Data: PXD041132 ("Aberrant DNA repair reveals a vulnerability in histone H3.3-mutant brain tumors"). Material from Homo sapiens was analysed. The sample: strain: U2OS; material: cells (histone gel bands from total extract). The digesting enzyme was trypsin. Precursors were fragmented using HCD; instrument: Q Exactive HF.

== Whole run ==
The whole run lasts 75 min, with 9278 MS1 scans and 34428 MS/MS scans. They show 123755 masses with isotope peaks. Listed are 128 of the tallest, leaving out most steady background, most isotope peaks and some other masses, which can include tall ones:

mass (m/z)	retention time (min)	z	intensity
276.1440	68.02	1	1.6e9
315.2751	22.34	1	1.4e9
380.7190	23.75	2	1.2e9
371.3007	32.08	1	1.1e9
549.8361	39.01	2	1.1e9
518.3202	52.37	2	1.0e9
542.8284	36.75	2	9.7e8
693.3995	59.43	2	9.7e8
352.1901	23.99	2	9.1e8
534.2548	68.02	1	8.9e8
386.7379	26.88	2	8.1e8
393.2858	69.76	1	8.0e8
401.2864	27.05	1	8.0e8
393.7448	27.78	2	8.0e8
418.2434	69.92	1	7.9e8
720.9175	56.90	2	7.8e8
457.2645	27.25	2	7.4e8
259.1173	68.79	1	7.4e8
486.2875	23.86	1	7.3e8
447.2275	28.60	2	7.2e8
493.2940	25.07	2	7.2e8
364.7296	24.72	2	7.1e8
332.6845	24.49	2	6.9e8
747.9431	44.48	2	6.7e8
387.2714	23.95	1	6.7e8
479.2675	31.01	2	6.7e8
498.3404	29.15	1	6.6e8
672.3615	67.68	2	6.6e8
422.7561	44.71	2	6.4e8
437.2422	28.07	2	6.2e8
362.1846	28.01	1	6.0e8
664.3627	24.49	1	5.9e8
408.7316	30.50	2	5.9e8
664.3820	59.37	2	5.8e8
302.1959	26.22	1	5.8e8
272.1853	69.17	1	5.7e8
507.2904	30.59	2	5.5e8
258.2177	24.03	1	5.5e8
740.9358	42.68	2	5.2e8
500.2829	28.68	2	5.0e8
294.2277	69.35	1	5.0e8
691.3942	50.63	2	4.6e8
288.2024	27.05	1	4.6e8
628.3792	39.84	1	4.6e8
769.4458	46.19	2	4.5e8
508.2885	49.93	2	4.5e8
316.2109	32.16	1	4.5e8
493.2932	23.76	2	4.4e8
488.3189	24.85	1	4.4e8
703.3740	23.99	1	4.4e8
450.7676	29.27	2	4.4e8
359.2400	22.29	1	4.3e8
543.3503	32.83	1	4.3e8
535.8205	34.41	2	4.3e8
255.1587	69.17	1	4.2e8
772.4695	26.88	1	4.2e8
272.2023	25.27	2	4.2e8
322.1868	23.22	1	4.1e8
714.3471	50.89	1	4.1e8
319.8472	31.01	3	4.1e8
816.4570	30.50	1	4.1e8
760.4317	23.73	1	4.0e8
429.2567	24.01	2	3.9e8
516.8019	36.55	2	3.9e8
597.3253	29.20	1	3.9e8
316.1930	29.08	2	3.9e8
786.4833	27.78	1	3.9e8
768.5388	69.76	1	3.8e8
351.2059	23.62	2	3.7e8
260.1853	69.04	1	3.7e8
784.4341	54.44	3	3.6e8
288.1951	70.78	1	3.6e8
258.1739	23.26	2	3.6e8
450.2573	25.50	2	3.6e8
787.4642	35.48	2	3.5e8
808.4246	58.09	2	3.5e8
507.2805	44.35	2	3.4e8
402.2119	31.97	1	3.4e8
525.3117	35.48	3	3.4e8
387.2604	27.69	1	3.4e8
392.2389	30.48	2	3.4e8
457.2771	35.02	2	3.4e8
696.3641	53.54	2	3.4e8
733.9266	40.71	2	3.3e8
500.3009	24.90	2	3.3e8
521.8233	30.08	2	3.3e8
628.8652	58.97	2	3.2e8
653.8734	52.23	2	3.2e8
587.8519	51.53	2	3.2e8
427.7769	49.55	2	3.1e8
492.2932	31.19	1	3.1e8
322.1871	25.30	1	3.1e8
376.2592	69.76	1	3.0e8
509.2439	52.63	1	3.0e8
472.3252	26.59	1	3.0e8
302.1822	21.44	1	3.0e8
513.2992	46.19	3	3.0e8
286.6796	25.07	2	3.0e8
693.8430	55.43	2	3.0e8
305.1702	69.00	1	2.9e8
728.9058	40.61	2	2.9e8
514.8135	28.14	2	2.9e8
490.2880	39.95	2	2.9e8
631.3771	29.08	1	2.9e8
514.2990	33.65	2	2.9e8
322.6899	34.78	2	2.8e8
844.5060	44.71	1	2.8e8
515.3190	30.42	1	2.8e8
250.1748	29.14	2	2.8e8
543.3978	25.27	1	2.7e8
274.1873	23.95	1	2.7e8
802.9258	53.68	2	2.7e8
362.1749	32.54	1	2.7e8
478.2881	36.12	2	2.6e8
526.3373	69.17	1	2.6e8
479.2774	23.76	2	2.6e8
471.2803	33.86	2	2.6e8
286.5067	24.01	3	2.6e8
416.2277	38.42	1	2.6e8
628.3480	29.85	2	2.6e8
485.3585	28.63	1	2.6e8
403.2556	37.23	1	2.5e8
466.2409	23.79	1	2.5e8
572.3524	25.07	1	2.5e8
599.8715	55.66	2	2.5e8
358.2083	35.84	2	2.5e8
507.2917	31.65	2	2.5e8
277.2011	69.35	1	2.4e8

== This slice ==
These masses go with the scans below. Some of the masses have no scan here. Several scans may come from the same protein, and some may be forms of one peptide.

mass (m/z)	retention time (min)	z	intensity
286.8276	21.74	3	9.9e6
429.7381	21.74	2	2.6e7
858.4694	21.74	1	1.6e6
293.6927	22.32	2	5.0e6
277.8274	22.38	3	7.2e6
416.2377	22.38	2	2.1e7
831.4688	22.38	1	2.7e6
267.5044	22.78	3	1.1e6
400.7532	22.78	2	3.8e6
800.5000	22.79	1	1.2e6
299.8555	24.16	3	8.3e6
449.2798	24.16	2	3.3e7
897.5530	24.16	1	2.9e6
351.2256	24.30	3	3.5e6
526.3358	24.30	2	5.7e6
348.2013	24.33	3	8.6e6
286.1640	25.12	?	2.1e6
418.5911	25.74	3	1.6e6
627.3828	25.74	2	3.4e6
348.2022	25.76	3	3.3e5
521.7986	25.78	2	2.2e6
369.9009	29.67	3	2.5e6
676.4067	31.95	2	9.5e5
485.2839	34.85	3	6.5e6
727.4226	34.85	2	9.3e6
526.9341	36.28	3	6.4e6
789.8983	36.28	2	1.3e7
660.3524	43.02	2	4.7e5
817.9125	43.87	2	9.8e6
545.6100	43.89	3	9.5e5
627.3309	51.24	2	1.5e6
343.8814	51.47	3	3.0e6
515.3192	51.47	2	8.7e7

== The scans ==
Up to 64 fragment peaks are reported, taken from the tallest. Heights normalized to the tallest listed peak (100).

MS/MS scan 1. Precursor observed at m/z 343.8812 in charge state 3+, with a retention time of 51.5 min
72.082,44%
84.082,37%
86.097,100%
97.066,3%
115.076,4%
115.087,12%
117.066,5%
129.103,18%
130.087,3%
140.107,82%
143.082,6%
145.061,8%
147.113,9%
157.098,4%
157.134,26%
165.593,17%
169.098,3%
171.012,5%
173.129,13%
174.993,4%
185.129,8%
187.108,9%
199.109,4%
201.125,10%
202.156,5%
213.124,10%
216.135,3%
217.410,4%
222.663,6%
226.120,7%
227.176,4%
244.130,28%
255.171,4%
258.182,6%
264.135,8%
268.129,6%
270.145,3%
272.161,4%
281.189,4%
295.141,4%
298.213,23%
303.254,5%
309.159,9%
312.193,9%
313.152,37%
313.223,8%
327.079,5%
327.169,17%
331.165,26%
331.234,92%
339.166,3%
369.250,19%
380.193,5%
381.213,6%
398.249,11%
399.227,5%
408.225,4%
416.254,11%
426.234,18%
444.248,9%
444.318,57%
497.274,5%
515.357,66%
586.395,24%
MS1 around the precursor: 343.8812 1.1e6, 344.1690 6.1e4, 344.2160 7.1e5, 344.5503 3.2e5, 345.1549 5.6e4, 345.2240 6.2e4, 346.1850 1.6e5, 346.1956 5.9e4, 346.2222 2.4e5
Assigned peaks: 147.113 (y1 +K); 331.234 (y2 +K[Propionyl]); 444.318 (y3 +L); 222.663 (y3(2+)); 515.357 (y4 +A); 258.182 (y4(2+)); 586.395 (y5 +A); 145.061 (b2 +SG); 244.130 (b3 +V); 331.165 (b4 +S); 444.248 (b5 +L); 129.103 (y1-18); 130.087 (y1-17); 313.223 (y2-18); 226.120 (b3-18); 313.152 (b4-18); 426.234 (b5-18); 497.274 (b6-18); 117.066 (a2); 216.135 (a3); 416.254 (a5); 115.087 (internal-AA-28); 143.082 (internal-AA); 157.098 (internal-GV); 157.134 (internal-LA-28); 169.098 (internal-VS-18); 173.129 (internal-SL-28); 185.129 (internal-LA); 187.108 (internal-VS); 201.125 (internal-SL); 272.161 (internal-SLA); 298.213 (internal-LK[Propionyl]); 369.250 (internal-ALK[Propionyl]); 72.082 (V immonium); 84.082 (K-17 immonium); 86.097 (L/I immonium)
First choice: SGVSLAALK[Propionyl]K (high, 90%)
Source protein: Histone H1.4 (H1-4, P10412) (or a close relative)

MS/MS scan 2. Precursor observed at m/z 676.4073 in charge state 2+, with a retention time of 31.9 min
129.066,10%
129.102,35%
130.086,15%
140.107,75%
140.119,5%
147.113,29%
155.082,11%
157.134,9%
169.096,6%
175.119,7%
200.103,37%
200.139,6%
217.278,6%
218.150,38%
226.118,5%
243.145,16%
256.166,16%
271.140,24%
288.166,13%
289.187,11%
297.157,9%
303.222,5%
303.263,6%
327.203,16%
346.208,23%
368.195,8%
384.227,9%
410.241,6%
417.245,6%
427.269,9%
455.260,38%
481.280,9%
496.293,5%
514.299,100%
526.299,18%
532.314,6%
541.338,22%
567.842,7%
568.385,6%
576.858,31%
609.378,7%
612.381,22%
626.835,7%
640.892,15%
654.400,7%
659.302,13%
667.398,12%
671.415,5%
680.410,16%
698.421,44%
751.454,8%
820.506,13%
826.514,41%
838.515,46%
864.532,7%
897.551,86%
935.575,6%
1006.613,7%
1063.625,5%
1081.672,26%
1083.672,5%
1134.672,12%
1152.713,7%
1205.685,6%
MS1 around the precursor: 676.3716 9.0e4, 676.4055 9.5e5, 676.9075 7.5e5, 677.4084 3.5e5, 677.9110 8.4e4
Assigned peaks: 147.113 (y1 +K); 218.150 (y2 +A); 289.187 (y3 +A); 346.208 (y4 +G); 417.245 (y5 +A); 514.299 (y6 +P); 698.421 (y7 +K[Propionyl]); 826.514 (y8 +K); 897.551 (y9 +A); 1081.672 (y10 +K[Propionyl]); 541.338 (y10(2+)); 1152.713 (y11 +A); 576.858 (y11(2+)); 612.381 (y12(2+) +A); 640.892 (y13(2+) +G); 129.066 (b2 +AG); 200.103 (b3 +A); 271.140 (b4 +A); 455.260 (b5 +K[Propionyl]); 526.299 (b6 +A); 654.400 (b7 +K); 838.515 (b8 +K[Propionyl]); 935.575 (b9 +P); 1006.613 (b10 +A); 1063.625 (b11 +G); 532.314 (b11(2+)); 1134.672 (b12 +A); 567.842 (b12(2+)); 1205.685 (b13 +A); 129.102 (y1-18); 130.086 (y1-17); 200.139 (y2-18); 820.506 (b8-18); 243.145 (a4); 427.269 (a5); 667.398 (parent-18(2+)); 169.096 (internal-PA); 226.118 (internal-PAG); 256.166 (internal-AK[Propionyl]); 297.157 (internal-PAGA); 327.203 (internal-AAK[Propionyl]); 368.195 (internal-PAGAA); 384.227 (internal-GAAK[Propionyl]); 410.241 (internal-K[Propionyl]PAG); 568.385 (internal-K[Propionyl]AKK[Propionyl])
First choice: AGAAK[Propionyl]AKK[Propionyl]PAGAAK (high, 90%)
Source protein: Histone H1.4 (H1-4, P10412)

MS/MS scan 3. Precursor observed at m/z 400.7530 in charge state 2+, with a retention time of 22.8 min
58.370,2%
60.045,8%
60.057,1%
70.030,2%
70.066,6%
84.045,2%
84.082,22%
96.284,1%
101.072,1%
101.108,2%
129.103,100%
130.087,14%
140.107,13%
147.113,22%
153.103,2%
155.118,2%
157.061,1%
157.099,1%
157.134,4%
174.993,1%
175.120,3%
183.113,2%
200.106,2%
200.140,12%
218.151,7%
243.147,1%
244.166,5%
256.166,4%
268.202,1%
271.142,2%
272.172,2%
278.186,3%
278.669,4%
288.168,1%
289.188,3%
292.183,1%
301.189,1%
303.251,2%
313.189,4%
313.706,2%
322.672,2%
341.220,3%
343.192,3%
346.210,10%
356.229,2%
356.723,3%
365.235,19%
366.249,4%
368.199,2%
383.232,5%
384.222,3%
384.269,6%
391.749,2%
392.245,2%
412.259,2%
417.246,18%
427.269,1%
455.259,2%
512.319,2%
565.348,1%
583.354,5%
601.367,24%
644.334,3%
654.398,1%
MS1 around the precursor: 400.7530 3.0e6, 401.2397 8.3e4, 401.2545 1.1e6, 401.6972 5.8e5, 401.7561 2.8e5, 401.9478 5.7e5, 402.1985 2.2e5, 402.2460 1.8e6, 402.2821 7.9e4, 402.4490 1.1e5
Assigned peaks: 147.113 (y1 +K); 218.151 (y2 +A); 289.188 (y3 +A); 346.210 (y4 +G); 417.246 (y5 +A); 601.367 (y6 +K[Propionyl]); 301.189 (y6(2+)); 365.235 (y7(2+) +K); 200.140 (b2 +AK); 512.319 (b5 +K[Propionyl]AG); 583.354 (b6 +A); 292.183 (b6(2+)); 654.398 (b7 +A); 129.103 (y1-18); 130.087 (y1-17); 356.723 (y7-17(2+)); 183.113 (b2-17); 366.249 (b3-18); 565.348 (b6-18); 391.749 (parent-18(2+)); 392.245 (parent-17(2+)); 200.106 (internal-AGA); 271.142 (internal-AGAA); 313.189 (internal-K[Propionyl]AG); 84.082 (K-17 immonium); 101.108 (K immonium)
First choice: AKK[Propionyl]AGAAK (high, 90%)
Source protein: Histone H1.4 (H1-4, P10412) (or a close relative)

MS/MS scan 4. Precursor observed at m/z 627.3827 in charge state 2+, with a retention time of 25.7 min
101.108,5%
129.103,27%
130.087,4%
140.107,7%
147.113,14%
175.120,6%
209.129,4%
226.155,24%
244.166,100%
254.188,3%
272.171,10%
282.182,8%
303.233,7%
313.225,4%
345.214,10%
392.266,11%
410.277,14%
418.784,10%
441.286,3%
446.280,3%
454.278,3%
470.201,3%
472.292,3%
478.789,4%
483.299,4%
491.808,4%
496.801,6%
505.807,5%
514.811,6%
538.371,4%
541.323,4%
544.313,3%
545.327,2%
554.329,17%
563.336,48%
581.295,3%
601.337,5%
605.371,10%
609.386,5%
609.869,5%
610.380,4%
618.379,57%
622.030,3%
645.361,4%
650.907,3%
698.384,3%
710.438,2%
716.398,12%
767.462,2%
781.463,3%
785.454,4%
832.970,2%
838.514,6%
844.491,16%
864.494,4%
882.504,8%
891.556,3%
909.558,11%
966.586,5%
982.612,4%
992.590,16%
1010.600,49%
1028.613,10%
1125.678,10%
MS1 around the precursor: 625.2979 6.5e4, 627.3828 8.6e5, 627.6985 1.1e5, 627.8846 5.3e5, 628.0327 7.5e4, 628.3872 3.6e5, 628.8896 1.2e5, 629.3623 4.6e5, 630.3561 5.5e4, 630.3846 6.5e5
Assigned peaks: 147.113 (y1 +K); 244.166 (y2 +P); 345.214 (y3 +T); 544.313 (y6 +GAA); 645.361 (y7 +T); 716.398 (y8 +A); 844.491 (y9 +K); 1028.613 (y10 +K[Propionyl]); 514.811 (y10(2+)); 1125.678 (y11 +P); 563.336 (y11(2+)); 226.155 (b2 +KP); 410.277 (b3 +K[Propionyl]); 538.371 (b4 +K); 838.514 (b8); 909.558 (b9 +A); 1010.600 (b10 +T); 505.807 (b10(2+)); 554.329 (b11(2+) +P); 129.103 (y1-18); 130.087 (y1-17); 698.384 (y8-18); 209.129 (b2-17); 392.266 (b3-18); 891.556 (b9-18); 446.280 (b9-18(2+)); 992.590 (b10-18); 496.801 (b10-18(2+)); 545.327 (b11-18(2+)); 101.108 (a1); 982.612 (a10); 618.379 (parent-18(2+)); 254.188 (internal-PK[Propionyl]-28); 282.182 (internal-PK[Propionyl]); 313.225 (internal-K[Propionyl]K)
First choice: KPK[Propionyl]KATGAATPK (high, 90%)
Source protein: Histone H1.4 (H1-4, P10412)

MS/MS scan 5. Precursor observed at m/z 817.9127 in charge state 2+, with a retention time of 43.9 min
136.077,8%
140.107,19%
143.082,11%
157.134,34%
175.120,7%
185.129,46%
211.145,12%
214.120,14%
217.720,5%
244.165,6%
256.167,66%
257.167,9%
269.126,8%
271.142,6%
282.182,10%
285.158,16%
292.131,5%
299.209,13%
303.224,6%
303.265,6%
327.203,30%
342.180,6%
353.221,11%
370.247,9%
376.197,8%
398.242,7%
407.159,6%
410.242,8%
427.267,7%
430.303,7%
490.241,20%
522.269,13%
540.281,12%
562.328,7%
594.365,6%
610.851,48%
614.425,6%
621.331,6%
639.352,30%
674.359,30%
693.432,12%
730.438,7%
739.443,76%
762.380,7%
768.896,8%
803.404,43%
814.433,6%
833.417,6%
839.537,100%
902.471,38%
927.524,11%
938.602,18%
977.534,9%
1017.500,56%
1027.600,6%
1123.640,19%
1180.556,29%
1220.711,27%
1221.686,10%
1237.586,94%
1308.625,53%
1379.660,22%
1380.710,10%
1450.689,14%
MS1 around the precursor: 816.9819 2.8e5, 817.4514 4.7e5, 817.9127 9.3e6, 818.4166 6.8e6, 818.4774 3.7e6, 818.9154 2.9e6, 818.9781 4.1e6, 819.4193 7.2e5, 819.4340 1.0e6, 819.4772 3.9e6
Assigned peaks: 175.120 (y1 +R); 376.197 (y3 +NS); 490.241 (y4 +N); 674.359 (y5 +K[Propionyl]); 803.404 (y6 +E); 902.471 (y7 +V); 1017.500 (y8 +D); 1180.556 (y9 +Y); 1237.586 (y10 +G); 1308.625 (y11 +A); 1379.660 (y12 +A); 1450.689 (y13 +A); 185.129 (b2 +AL); 256.167 (b3 +A); 327.203 (b4 +A); 398.242 (b5 +A); 157.134 (a2); 299.209 (a4); 370.247 (a5); 143.082 (internal-AA); 214.120 (internal-AAA); 271.142 (internal-AAAG); 292.131 (internal-AGY); 407.159 (internal-AGYD); 136.077 (Y immonium)
First choice: ALAAAGYDVEK[Propionyl]NNSR (high, 90%)
Source protein: Histone H1.4 (H1-4, P10412) (or a close relative)

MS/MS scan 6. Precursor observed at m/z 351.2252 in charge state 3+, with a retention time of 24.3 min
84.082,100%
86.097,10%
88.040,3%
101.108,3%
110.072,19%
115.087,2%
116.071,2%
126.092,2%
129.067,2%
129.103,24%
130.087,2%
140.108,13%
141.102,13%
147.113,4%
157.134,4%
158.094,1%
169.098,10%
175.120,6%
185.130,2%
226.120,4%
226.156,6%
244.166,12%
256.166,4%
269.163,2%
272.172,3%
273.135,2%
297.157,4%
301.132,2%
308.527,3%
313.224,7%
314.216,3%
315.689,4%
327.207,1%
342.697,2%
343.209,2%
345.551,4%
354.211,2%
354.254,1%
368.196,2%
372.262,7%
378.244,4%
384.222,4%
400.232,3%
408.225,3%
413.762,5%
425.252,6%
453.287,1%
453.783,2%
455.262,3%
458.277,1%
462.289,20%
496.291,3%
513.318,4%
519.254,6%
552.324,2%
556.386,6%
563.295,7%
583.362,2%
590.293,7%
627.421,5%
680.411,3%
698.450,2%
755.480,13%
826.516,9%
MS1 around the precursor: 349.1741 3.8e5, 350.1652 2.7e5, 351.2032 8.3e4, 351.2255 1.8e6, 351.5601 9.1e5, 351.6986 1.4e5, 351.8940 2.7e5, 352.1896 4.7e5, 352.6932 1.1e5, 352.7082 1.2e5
Assigned peaks: 147.113 (y1 +K); 244.166 (y2 +P); 372.262 (y3 +K); 556.386 (y4 +K[Propionyl]); 627.421 (y5 +A); 314.216 (y5(2+)); 755.480 (y7 +GA); 378.244 (y7(2+)); 826.516 (y8 +A); 413.762 (y8(2+)); 462.289 (y9(2+) +P); 308.527 (y9(3+)); 226.156 (b2 +KP); 354.211 (b4 +AG); 425.252 (b5 +A); 496.291 (b6 +A); 680.411 (b7 +K[Propionyl]); 453.287 (b9(2+) +KP); 129.103 (y1-18); 130.087 (y1-17); 169.098 (b4-17(2+)); 408.225 (b5-17); 101.108 (a1); 345.551 (parent-17(3+)); 226.120 (internal-PAG); 297.157 (internal-PAGA); 368.196 (internal-PAGAA); 84.082 (K-17 immonium)
First choice: KPAGAAK[Propionyl]KPK (high, 90%)
Source protein: Histone H1.4 (H1-4, P10412) (or a close relative)

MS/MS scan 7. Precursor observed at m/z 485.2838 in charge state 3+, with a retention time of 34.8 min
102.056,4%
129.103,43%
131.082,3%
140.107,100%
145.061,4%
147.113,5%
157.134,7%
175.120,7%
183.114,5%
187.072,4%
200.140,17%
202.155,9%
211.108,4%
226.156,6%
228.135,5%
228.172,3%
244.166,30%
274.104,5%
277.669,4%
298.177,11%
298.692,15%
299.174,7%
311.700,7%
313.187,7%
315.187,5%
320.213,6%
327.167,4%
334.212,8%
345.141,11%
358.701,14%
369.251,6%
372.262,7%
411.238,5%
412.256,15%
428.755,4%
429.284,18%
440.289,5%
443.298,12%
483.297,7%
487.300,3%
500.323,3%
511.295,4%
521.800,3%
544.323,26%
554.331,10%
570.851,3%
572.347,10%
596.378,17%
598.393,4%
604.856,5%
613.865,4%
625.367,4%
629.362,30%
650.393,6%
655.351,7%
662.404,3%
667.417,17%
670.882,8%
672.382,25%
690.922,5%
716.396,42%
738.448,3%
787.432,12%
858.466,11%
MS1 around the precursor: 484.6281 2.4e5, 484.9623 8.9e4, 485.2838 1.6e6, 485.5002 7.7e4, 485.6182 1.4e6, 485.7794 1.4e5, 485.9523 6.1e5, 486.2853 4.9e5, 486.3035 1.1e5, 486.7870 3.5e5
Assigned peaks: 147.113 (y1 +K); 244.166 (y2 +P); 372.262 (y3 +K); 443.298 (y4 +A); 572.347 (y5 +E); 629.362 (y6 +G); 315.187 (y6(2+)); 716.396 (y7 +S); 358.701 (y7(2+)); 787.432 (y8 +A); 858.466 (y9 +A); 521.800 (y10(2+) +K[Propionyl]); 613.865 (y11(2+) +K[Propionyl]); 670.882 (y12(2+) +N); 228.135 (b2 +LN); 412.256 (b3 +K[Propionyl]); 596.378 (b4 +K[Propionyl]); 298.692 (b4(2+)); 667.417 (b5 +A); 334.212 (b5(2+)); 738.448 (b6 +A); 129.103 (y1-18); 226.156 (y2-18); 554.331 (y5-18); 277.669 (y5-18(2+)); 604.856 (y11-18(2+)); 211.108 (b2-17); 650.393 (b5-17); 200.140 (a2); 145.061 (internal-SG); 187.072 (internal-GE); 274.104 (internal-SGE); 299.174 (internal-NK[Propionyl]); 345.141 (internal-ASGE); 369.251 (internal-K[Propionyl]K[Propionyl]); 440.289 (internal-K[Propionyl]K[Propionyl]A); 483.297 (internal-NK[Propionyl]K[Propionyl]); 102.056 (E immonium)
First choice: LNK[Propionyl]K[Propionyl]AASGEAKPK (high, 90%)
Source protein: Histone H1.4 (H1-4, P10412) (or a close relative)

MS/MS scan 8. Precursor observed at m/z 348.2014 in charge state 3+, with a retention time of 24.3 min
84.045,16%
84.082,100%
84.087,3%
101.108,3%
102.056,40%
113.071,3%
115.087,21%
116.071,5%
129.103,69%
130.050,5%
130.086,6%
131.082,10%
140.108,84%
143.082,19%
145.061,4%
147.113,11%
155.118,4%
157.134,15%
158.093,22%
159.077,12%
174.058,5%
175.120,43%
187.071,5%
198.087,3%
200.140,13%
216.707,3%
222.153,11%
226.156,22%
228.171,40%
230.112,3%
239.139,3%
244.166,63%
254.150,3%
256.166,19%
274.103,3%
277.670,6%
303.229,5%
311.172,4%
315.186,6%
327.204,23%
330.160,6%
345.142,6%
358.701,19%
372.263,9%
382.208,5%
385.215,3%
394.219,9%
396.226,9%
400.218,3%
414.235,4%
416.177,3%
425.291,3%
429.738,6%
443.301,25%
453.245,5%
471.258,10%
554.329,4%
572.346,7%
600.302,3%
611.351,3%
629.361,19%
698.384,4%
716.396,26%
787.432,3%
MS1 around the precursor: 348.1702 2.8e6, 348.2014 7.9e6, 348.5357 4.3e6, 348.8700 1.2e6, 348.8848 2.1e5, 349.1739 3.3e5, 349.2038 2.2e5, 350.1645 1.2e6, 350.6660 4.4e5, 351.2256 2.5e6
Against scan 7, the neutral mass is about 411.25 Da lighter. The peaks in common include that scan's y3, y4, y5, y6, y6(2+), y7, y7(2+) and y8. Shifted by that mass: scan 7's b5 to 256.166 (b2 here), b6 to 327.204 (b3 here).
Assigned peaks: 147.113 (y1 +K); 244.166 (y2 +P); 372.263 (y3 +K); 443.301 (y4 +A); 222.153 (y4(2+)); 572.346 (y5 +E); 629.361 (y6 +G); 315.186 (y6(2+)); 716.396 (y7 +S); 358.701 (y7(2+)); 787.432 (y8 +A); 394.219 (y8(2+)); 429.738 (y9(2+) +A); 256.166 (b2 +K[Propionyl]A); 327.204 (b3 +A); 414.235 (b4 +S); 471.258 (b5 +G); 600.302 (b6 +E); 400.218 (b8(2+) +AK); 129.103 (y1-18); 130.086 (y1-17); 226.156 (y2-18); 425.291 (y4-18); 554.329 (y5-18); 277.670 (y5-18(2+)); 611.351 (y6-18); 698.384 (y7-18); 385.215 (y8-18(2+)); 239.139 (b2-17); 396.226 (b4-18); 453.245 (b5-18); 157.134 (a1); 228.171 (a2); 115.087 (internal-AA-28); 131.082 (internal-AS-28); 143.082 (internal-AA); 145.061 (internal-SG); 159.077 (internal-AS); 187.071 (internal-GE); 200.140 (internal-AK); 230.112 (internal-AAS); 274.103 (internal-SGE); 345.142 (internal-ASGE); 84.045 (E-18 immonium); 84.082 (K-17 immonium); 101.108 (K immonium); 102.056 (E immonium)
First choice: K[Propionyl]AASGEAKPK (low, 50%) or [Propionyl]-KAASGEAKPK (low, 40%)
Source protein: Histone H1.4 (H1-4, P10412) (or a close relative)

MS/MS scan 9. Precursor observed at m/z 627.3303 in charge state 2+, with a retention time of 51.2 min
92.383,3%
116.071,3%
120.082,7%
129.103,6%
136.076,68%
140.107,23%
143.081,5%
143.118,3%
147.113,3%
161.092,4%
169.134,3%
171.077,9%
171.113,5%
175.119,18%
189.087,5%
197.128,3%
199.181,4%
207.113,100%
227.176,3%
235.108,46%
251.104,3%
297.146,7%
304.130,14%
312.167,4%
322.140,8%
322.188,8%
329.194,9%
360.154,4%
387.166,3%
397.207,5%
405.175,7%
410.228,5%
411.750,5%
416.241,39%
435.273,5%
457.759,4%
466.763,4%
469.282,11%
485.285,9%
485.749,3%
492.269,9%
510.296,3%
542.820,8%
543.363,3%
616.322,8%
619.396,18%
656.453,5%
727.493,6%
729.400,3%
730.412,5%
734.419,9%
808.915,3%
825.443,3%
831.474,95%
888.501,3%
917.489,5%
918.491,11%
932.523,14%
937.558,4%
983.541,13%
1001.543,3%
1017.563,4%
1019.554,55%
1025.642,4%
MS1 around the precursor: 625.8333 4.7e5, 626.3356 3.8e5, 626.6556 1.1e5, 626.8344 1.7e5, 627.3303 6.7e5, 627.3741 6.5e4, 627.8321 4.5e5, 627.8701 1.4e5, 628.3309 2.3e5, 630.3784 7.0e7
Assigned peaks: 175.119 (y1 +R); 322.188 (y2 +F); 435.273 (y3 +I); 619.396 (y4 +K[Propionyl]); 734.419 (y5 +D); 831.474 (y6 +P); 416.241 (y6(2+)); 932.523 (y7 +T); 466.763 (y7(2+)); 1019.554 (y8 +S); 235.108 (b2 +AY); 322.140 (b3 +S); 457.759 (y7-18(2+)); 1001.543 (y8-18); 304.130 (b3-18); 405.175 (b4-18); 207.113 (a2); 161.092 (internal-ST-28); 171.077 (internal-ST-18); 189.087 (internal-ST); 251.104 (internal-YS); 397.207 (internal-PDK[Propionyl]); 510.296 (internal-PDK[Propionyl]I); 120.082 (F immonium); 136.076 (Y immonium)
First choice: AYSTPDK[Propionyl]IFR (high, 90%)
Source protein: Calcium uptake protein 1, mitochondrial (MICU1, Q9BPX6)

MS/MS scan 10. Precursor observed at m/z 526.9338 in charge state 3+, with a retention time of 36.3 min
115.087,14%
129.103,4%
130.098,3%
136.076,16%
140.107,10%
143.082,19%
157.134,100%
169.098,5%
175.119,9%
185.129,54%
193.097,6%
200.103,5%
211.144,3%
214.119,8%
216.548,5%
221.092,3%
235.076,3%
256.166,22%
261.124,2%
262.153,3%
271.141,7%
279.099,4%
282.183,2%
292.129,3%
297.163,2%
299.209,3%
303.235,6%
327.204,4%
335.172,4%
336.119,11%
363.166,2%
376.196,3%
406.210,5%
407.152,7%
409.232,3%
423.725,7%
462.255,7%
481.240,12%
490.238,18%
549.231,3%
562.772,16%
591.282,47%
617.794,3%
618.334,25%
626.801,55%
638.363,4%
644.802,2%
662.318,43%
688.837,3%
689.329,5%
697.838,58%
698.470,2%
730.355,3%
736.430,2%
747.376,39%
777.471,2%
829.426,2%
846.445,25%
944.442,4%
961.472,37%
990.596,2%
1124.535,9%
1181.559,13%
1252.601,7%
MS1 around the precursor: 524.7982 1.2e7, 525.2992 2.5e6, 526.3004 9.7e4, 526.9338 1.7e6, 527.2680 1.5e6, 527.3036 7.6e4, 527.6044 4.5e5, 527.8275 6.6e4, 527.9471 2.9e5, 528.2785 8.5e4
Compared with scan 5, this peptide measures about 56.03 Da lighter. Shared peaks include scan 5's b2, b3, b4, y1, y3 and y4. Moved by the same mass: scan 5's y6 to 747.376, y7 to 846.445, y9 to 1124.535, y10 to 1181.559, y11 to 1252.601.
Assigned peaks: 175.119 (y1 +R); 262.153 (y2 +S); 376.196 (y3 +N); 490.238 (y4 +N); 747.376 (y6 +EK); 846.445 (y7 +V); 423.725 (y7(2+)); 481.240 (y8(2+) +D); 1124.535 (y9 +Y); 562.772 (y9(2+)); 1181.559 (y10 +G); 591.282 (y10(2+)); 1252.601 (y11 +A); 626.801 (y11(2+)); 662.318 (y12(2+) +A); 697.838 (y13(2+) +A); 185.129 (b2 +AL); 256.166 (b3 +A); 327.204 (b4 +A); 961.472 (b10); 730.355 (y6-17); 829.426 (y7-17); 944.442 (y8-17); 617.794 (y11-18(2+)); 688.837 (y13-18(2+)); 689.329 (y13-17(2+)); 157.134 (a2); 299.209 (a4); 115.087 (internal-AA-28); 143.082 (internal-AA); 193.097 (internal-GY-28); 200.103 (internal-AAG); 214.119 (internal-AAA); 221.092 (internal-GY); 271.141 (internal-AAAG); 279.099 (internal-YD); 292.129 (internal-AGY); 336.119 (internal-GYD); 363.166 (internal-AAGY); 136.076 (Y immonium)
First choice: ALAAAGYDVEKNNSR (very high, 99%)
Source protein: Histone H1.4 (H1-4, P10412) (or a close relative)

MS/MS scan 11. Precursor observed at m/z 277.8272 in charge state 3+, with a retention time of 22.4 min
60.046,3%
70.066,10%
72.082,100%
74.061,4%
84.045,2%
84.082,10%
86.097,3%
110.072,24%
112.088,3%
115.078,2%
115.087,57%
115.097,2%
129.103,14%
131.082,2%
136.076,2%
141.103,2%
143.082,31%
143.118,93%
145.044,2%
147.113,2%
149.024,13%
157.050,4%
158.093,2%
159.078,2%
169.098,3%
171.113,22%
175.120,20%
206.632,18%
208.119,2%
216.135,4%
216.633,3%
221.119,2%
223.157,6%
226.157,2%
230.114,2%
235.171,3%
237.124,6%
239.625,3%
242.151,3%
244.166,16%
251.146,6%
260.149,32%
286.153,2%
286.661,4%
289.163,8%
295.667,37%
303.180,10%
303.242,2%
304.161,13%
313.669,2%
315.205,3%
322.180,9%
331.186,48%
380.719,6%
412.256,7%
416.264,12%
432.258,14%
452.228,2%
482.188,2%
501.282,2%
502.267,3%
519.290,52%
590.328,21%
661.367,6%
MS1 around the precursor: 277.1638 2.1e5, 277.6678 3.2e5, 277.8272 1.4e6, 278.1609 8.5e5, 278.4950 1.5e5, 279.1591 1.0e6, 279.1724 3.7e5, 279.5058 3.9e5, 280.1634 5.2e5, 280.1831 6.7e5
Assigned peaks: 175.120 (y1 +R); 304.161 (y2 +E); 432.258 (y3 +K); 216.633 (y3(2+)); 519.290 (y4 +S); 260.149 (y4(2+)); 590.328 (y5 +A); 295.667 (y5(2+)); 661.367 (y6 +A); 331.186 (y6(2+)); 380.719 (y7(2+) +V); 171.113 (b2 +AV); 242.151 (b3 +A); 158.093 (y1-17); 286.153 (y2-18); 208.119 (y3-17(2+)); 501.282 (y4-18); 502.267 (y4-17); 251.146 (y4-18(2+)); 286.661 (y5-18(2+)); 322.180 (y6-18(2+)); 143.118 (a2); 115.087 (internal-AA-28); 131.082 (internal-AS-28); 143.082 (internal-AA); 159.078 (internal-AS); 216.135 (internal-SK); 230.114 (internal-AAS); 60.046 (S immonium); 72.082 (V immonium); 84.045 (E-18 immonium); 84.082 (K-17 immonium); 112.088 (R-17 immonium)
First choice: AVAASKER (very high, 99%)
Source protein: Histone H1.4 (H1-4, P10412) (or a close relative)

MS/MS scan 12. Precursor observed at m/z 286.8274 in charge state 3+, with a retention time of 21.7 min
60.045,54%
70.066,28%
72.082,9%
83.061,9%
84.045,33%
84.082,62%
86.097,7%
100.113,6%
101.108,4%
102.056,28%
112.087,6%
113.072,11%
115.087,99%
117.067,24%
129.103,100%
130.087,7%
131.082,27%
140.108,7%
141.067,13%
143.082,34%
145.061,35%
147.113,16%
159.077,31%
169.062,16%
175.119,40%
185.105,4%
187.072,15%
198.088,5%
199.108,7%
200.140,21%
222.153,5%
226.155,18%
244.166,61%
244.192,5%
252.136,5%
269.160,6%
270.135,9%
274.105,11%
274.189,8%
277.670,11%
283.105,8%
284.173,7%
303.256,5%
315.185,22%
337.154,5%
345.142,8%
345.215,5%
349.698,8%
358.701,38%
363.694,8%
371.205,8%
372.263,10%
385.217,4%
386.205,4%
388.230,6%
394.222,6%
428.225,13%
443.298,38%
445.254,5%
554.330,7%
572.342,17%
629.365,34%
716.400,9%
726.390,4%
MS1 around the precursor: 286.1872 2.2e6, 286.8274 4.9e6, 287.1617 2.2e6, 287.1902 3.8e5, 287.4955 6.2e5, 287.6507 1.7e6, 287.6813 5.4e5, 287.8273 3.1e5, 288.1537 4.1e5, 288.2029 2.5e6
Against scan 7, the neutral mass is about 595.37 Da lighter. The peaks in common include scan 7's y2, y3, y4, y5, y6, y6(2+), y7 and y7(2+). Shifted by that mass: scan 7's b6 to 143.082 (b2 here).
Assigned peaks: 147.113 (y1 +K); 244.166 (y2 +P); 372.263 (y3 +K); 443.298 (y4 +A); 222.153 (y4(2+)); 572.342 (y5 +E); 629.365 (y6 +G); 315.185 (y6(2+)); 716.400 (y7 +S); 358.701 (y7(2+)); 394.222 (y8(2+) +A); 143.082 (b2 +AA); 129.103 (y1-18); 130.087 (y1-17); 226.155 (y2-18); 554.330 (y5-18); 277.670 (y5-18(2+)); 349.698 (y7-18(2+)); 385.217 (y8-18(2+)); 115.087 (a2); 274.105 (internal-SGE); 345.142 (internal-ASGE); 386.205 (internal-GEAK); 60.045 (S immonium); 70.066 (P immonium); 84.045 (E-18 immonium); 84.082 (K-17 immonium); 101.108 (K immonium); 102.056 (E immonium)
First choice: AASGEAKPK (very high, 99%)
Source protein: Histone H1.4 (H1-4, P10412) (or a close relative)

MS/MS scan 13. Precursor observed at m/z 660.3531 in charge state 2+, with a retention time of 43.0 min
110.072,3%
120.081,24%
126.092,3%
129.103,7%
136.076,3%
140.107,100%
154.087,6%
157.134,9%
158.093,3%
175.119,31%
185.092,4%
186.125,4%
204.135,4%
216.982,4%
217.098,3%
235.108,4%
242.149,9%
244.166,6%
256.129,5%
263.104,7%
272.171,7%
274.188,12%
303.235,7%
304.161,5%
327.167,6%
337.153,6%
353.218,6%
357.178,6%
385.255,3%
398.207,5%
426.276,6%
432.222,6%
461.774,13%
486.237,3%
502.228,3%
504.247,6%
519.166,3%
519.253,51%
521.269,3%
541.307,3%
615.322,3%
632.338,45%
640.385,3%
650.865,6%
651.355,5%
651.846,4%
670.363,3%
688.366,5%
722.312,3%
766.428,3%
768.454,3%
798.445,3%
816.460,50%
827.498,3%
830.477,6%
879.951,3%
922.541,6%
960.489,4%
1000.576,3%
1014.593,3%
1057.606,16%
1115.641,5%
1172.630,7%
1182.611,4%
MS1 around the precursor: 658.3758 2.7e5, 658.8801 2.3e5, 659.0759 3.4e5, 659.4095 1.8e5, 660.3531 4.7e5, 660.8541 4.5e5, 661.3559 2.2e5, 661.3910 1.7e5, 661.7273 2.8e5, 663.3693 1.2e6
Assigned peaks: 175.119 (y1 +R); 304.161 (y2 +E); 432.222 (y3 +Q); 519.253 (y4 +S); 632.338 (y5 +I); 816.460 (y6 +K[Propionyl]); 1000.576 (y7 +K[Propionyl]); 1057.606 (y8 +G); 1172.630 (y9 +D); 263.104 (b2 +FD); 504.247 (b4 +GK[Propionyl]); 688.366 (b5 +K[Propionyl]); 158.093 (y1-17); 502.228 (y4-17); 798.445 (y6-18); 486.237 (b4-18); 670.363 (b5-18); 235.108 (a2); 651.846 (parent-17(2+)); 242.149 (internal-GK[Propionyl]); 357.178 (internal-DGK[Propionyl]); 120.081 (F immonium)
First choice: FDGK[Propionyl]K[Propionyl]ISQER (high, 90%)
Source protein: Calcium uptake protein 1, mitochondrial (MICU1, Q9BPX6)

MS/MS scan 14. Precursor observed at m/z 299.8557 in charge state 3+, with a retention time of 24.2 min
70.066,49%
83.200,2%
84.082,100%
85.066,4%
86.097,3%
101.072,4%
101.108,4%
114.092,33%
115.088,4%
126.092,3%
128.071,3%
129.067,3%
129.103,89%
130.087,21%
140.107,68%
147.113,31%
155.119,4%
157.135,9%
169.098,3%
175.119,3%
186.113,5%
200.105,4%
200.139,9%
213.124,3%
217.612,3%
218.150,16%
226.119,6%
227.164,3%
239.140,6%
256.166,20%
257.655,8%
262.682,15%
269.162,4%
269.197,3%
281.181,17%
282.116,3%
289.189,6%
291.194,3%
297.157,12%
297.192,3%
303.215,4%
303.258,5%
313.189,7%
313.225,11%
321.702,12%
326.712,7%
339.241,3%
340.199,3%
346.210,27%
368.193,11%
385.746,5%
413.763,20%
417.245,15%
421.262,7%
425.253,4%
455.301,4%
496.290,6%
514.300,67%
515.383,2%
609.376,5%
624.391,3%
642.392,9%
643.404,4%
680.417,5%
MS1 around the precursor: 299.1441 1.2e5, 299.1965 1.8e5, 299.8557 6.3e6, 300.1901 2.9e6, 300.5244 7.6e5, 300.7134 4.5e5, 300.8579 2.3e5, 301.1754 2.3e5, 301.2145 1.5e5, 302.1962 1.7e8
Relative to scan 2, this peptide measures about 454.25 Da lighter. The peaks in common include scan 2's y1, y2, y3, y4, y5 and y6. Shifted by that mass, divided by the ion's charge: that scan's b11 to 609.376 (b6 here), b12 to 680.417 (b7 here), y13(2+) to 413.763 (y8(2+) here).
Assigned peaks: 147.113 (y1 +K); 218.150 (y2 +A); 289.189 (y3 +A); 346.210 (y4 +G); 417.245 (y5 +A); 514.300 (y6 +P); 257.655 (y6(2+)); 642.392 (y7 +K); 321.702 (y7(2+)); 413.763 (y8(2+) +K[Propionyl]); 256.166 (b2 +AK[Propionyl]); 609.376 (b6); 680.417 (b7 +A); 129.103 (y1-18); 130.087 (y1-17); 200.139 (y2-18); 313.189 (y7-17(2+)); 239.140 (b2-17); 200.105 (internal-AGA); 226.119 (internal-PAG); 297.157 (internal-PAGA); 297.192 (internal-KPA); 368.193 (internal-PAGAA); 70.066 (P immonium); 84.082 (K-17 immonium); 101.108 (K immonium)
First choice: AK[Propionyl]KPAGAAK (high, 90%)
Source protein: Histone H1.4 (H1-4, P10412)

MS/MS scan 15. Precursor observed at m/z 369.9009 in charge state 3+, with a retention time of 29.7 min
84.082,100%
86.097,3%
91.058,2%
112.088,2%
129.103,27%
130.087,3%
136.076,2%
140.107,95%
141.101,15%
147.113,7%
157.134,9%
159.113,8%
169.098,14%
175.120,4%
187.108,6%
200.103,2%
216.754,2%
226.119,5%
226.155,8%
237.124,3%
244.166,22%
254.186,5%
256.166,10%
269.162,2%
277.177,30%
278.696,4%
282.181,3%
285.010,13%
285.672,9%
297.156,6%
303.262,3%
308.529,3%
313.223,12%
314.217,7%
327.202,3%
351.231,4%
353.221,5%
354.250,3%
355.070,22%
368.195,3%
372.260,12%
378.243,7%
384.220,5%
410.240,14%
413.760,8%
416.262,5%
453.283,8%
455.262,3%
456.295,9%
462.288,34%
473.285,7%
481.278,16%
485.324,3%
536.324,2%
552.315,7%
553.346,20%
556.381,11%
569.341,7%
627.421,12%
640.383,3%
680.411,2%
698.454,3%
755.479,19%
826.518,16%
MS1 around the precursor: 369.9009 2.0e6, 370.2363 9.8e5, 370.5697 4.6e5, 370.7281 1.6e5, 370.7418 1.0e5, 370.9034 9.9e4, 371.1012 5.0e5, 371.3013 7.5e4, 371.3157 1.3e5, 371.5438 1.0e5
Relative to scan 6, this peptide measures about 56.03 Da heavier. Recurring here: that scan's y5, y5(2+), y7, y7(2+), y8, y8(2+), y9(2+) and y9(3+). Shifted by that mass: scan 6's b2 to 282.181, b4 to 410.240, b5 to 481.278, b6 to 552.315.
Assigned peaks: 147.113 (y1 +K); 244.166 (y2 +P); 372.260 (y3 +K); 556.381 (y4 +K[Propionyl]); 278.696 (y4(2+)); 627.421 (y5 +A); 314.217 (y5(2+)); 698.454 (y6 +A); 755.479 (y7 +G); 378.243 (y7(2+)); 826.518 (y8 +A); 413.760 (y8(2+)); 462.288 (y9(2+) +P); 308.529 (y9(3+)); 282.181 (b2 +K[Propionyl]P); 353.221 (b3 +A); 410.240 (b4 +G); 481.278 (b5 +A); 552.315 (b6 +A); 129.103 (y1-18); 130.087 (y1-17); 226.155 (y2-18); 354.250 (y3-18); 157.134 (a1); 254.186 (a2); 453.283 (a5); 200.103 (internal-AGA); 226.119 (internal-PAG); 297.156 (internal-PAGA); 327.202 (internal-AAK[Propionyl]); 368.195 (internal-PAGAA); 84.082 (K-17 immonium)
First choice: K[Propionyl]PAGAAK[Propionyl]KPK (moderate, 75%) or [Propionyl]-KPAGAAK[Propionyl]KPK (very low, 15%)
Source protein: Histone H1.4 (H1-4, P10412) (or a close relative)

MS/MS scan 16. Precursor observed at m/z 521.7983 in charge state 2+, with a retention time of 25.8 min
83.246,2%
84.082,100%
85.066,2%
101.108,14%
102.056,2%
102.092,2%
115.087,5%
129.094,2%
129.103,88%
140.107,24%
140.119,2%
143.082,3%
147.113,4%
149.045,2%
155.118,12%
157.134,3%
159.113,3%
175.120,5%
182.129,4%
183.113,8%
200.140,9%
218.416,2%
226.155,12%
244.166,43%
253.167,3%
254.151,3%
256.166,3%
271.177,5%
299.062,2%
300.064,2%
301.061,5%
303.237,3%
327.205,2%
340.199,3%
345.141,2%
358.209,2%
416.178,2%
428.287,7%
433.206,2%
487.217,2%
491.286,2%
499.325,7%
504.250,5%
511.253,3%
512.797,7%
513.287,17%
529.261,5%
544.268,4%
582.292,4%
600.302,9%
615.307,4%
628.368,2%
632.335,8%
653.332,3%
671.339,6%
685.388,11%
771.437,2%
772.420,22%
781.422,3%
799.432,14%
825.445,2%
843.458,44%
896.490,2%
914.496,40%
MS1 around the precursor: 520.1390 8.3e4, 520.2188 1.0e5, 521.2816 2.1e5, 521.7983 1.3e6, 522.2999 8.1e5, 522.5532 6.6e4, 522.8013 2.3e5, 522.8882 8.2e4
Assigned peaks: 147.113 (y1 +K); 244.166 (y2 +P); 428.287 (y3 +K[Propionyl]); 499.325 (y4 +A); 628.368 (y5 +E); 685.388 (y6 +G); 772.420 (y7 +S); 843.458 (y8 +A); 914.496 (y9 +A); 200.140 (b2 +KA); 271.177 (b3 +A); 358.209 (b4 +S); 544.268 (b6 +GE); 615.307 (b7 +A); 799.432 (b8 +K[Propionyl]); 896.490 (b9 +P); 129.103 (y1-18); 226.155 (y2-18); 825.445 (y8-18); 182.129 (b2-18); 183.113 (b2-17); 253.167 (b3-18); 254.151 (b3-17); 340.199 (b4-18); 781.422 (b8-18); 101.108 (a1); 771.437 (a8); 512.797 (parent-18(2+)); 513.287 (parent-17(2+)); 115.087 (internal-AA-28); 143.082 (internal-AA); 256.166 (internal-AK[Propionyl]); 345.141 (internal-ASGE); 84.082 (K-17 immonium); 102.056 (E immonium)
First choice: KAASGEAK[Propionyl]PK (high, 90%)
Source protein: Histone H1.4 (H1-4, P10412) (or a close relative)

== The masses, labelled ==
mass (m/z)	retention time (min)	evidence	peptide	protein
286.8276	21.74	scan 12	AASGEAKPK	H1-4 (or a close relative)
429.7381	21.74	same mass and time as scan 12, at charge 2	AASGEAKPK	H1-4 (or a close relative)
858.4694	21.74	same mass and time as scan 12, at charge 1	AASGEAKPK	H1-4 (or a close relative)
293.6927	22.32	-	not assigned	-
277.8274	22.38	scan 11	AVAASKER	H1-4 (or a close relative)
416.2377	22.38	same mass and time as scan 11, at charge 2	AVAASKER	H1-4 (or a close relative)
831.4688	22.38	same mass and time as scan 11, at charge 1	AVAASKER	H1-4 (or a close relative)
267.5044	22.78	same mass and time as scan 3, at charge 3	AKK[Propionyl]AGAAK	H1-4 (or a close relative)
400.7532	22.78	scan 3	AKK[Propionyl]AGAAK	H1-4 (or a close relative)
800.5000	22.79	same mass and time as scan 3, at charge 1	AKK[Propionyl]AGAAK	H1-4 (or a close relative)
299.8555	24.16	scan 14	AK[Propionyl]KPAGAAK	H1-4
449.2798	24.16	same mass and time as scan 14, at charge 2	AK[Propionyl]KPAGAAK	H1-4
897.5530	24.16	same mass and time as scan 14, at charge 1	AK[Propionyl]KPAGAAK	H1-4
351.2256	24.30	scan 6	KPAGAAK[Propionyl]KPK	H1-4 (or a close relative)
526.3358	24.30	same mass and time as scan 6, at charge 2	KPAGAAK[Propionyl]KPK	H1-4 (or a close relative)
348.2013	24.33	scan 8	K[Propionyl]AASGEAKPK (site uncertain)	H1-4 (or a close relative)
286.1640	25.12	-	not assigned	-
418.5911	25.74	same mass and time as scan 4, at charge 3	KPK[Propionyl]KATGAATPK	H1-4
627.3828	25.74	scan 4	KPK[Propionyl]KATGAATPK	H1-4
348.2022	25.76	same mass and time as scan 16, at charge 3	KAASGEAK[Propionyl]PK	H1-4 (or a close relative)
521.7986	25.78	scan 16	KAASGEAK[Propionyl]PK	H1-4 (or a close relative)
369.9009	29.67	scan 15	K[Propionyl]PAGAAK[Propionyl]KPK (site uncertain)	H1-4 (or a close relative)
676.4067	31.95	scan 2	AGAAK[Propionyl]AKK[Propionyl]PAGAAK	H1-4
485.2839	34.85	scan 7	LNK[Propionyl]K[Propionyl]AASGEAKPK	H1-4 (or a close relative)
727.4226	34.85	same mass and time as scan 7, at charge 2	LNK[Propionyl]K[Propionyl]AASGEAKPK	H1-4 (or a close relative)
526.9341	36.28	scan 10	ALAAAGYDVEKNNSR	H1-4 (or a close relative)
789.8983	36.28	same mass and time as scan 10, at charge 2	ALAAAGYDVEKNNSR	H1-4 (or a close relative)
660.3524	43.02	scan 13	FDGK[Propionyl]K[Propionyl]ISQER	MICU1
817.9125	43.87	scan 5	ALAAAGYDVEK[Propionyl]NNSR	H1-4 (or a close relative)
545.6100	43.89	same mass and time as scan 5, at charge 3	ALAAAGYDVEK[Propionyl]NNSR	H1-4 (or a close relative)
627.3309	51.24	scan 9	AYSTPDK[Propionyl]IFR	MICU1
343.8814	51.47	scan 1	SGVSLAALK[Propionyl]K	H1-4 (or a close relative)
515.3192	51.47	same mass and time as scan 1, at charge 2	SGVSLAALK[Propionyl]K	H1-4 (or a close relative)

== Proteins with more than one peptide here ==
- Scans 1, 2, 3, 4, 5, 6, 7, 8, 10, 11, 12, 14, 15 and 16: 11 peptides of Histone H1.4 (H1-4, P10412). These scans cover residues 47-79 and 107-148 of its 219 residues. 8 of the peptides could also come from a close relative.
- Scans 9 and 13: 2 peptides of Calcium uptake protein 1, mitochondrial (MICU1, Q9BPX6). These scans cover residues 120-129 and 176-185 of its 476 residues.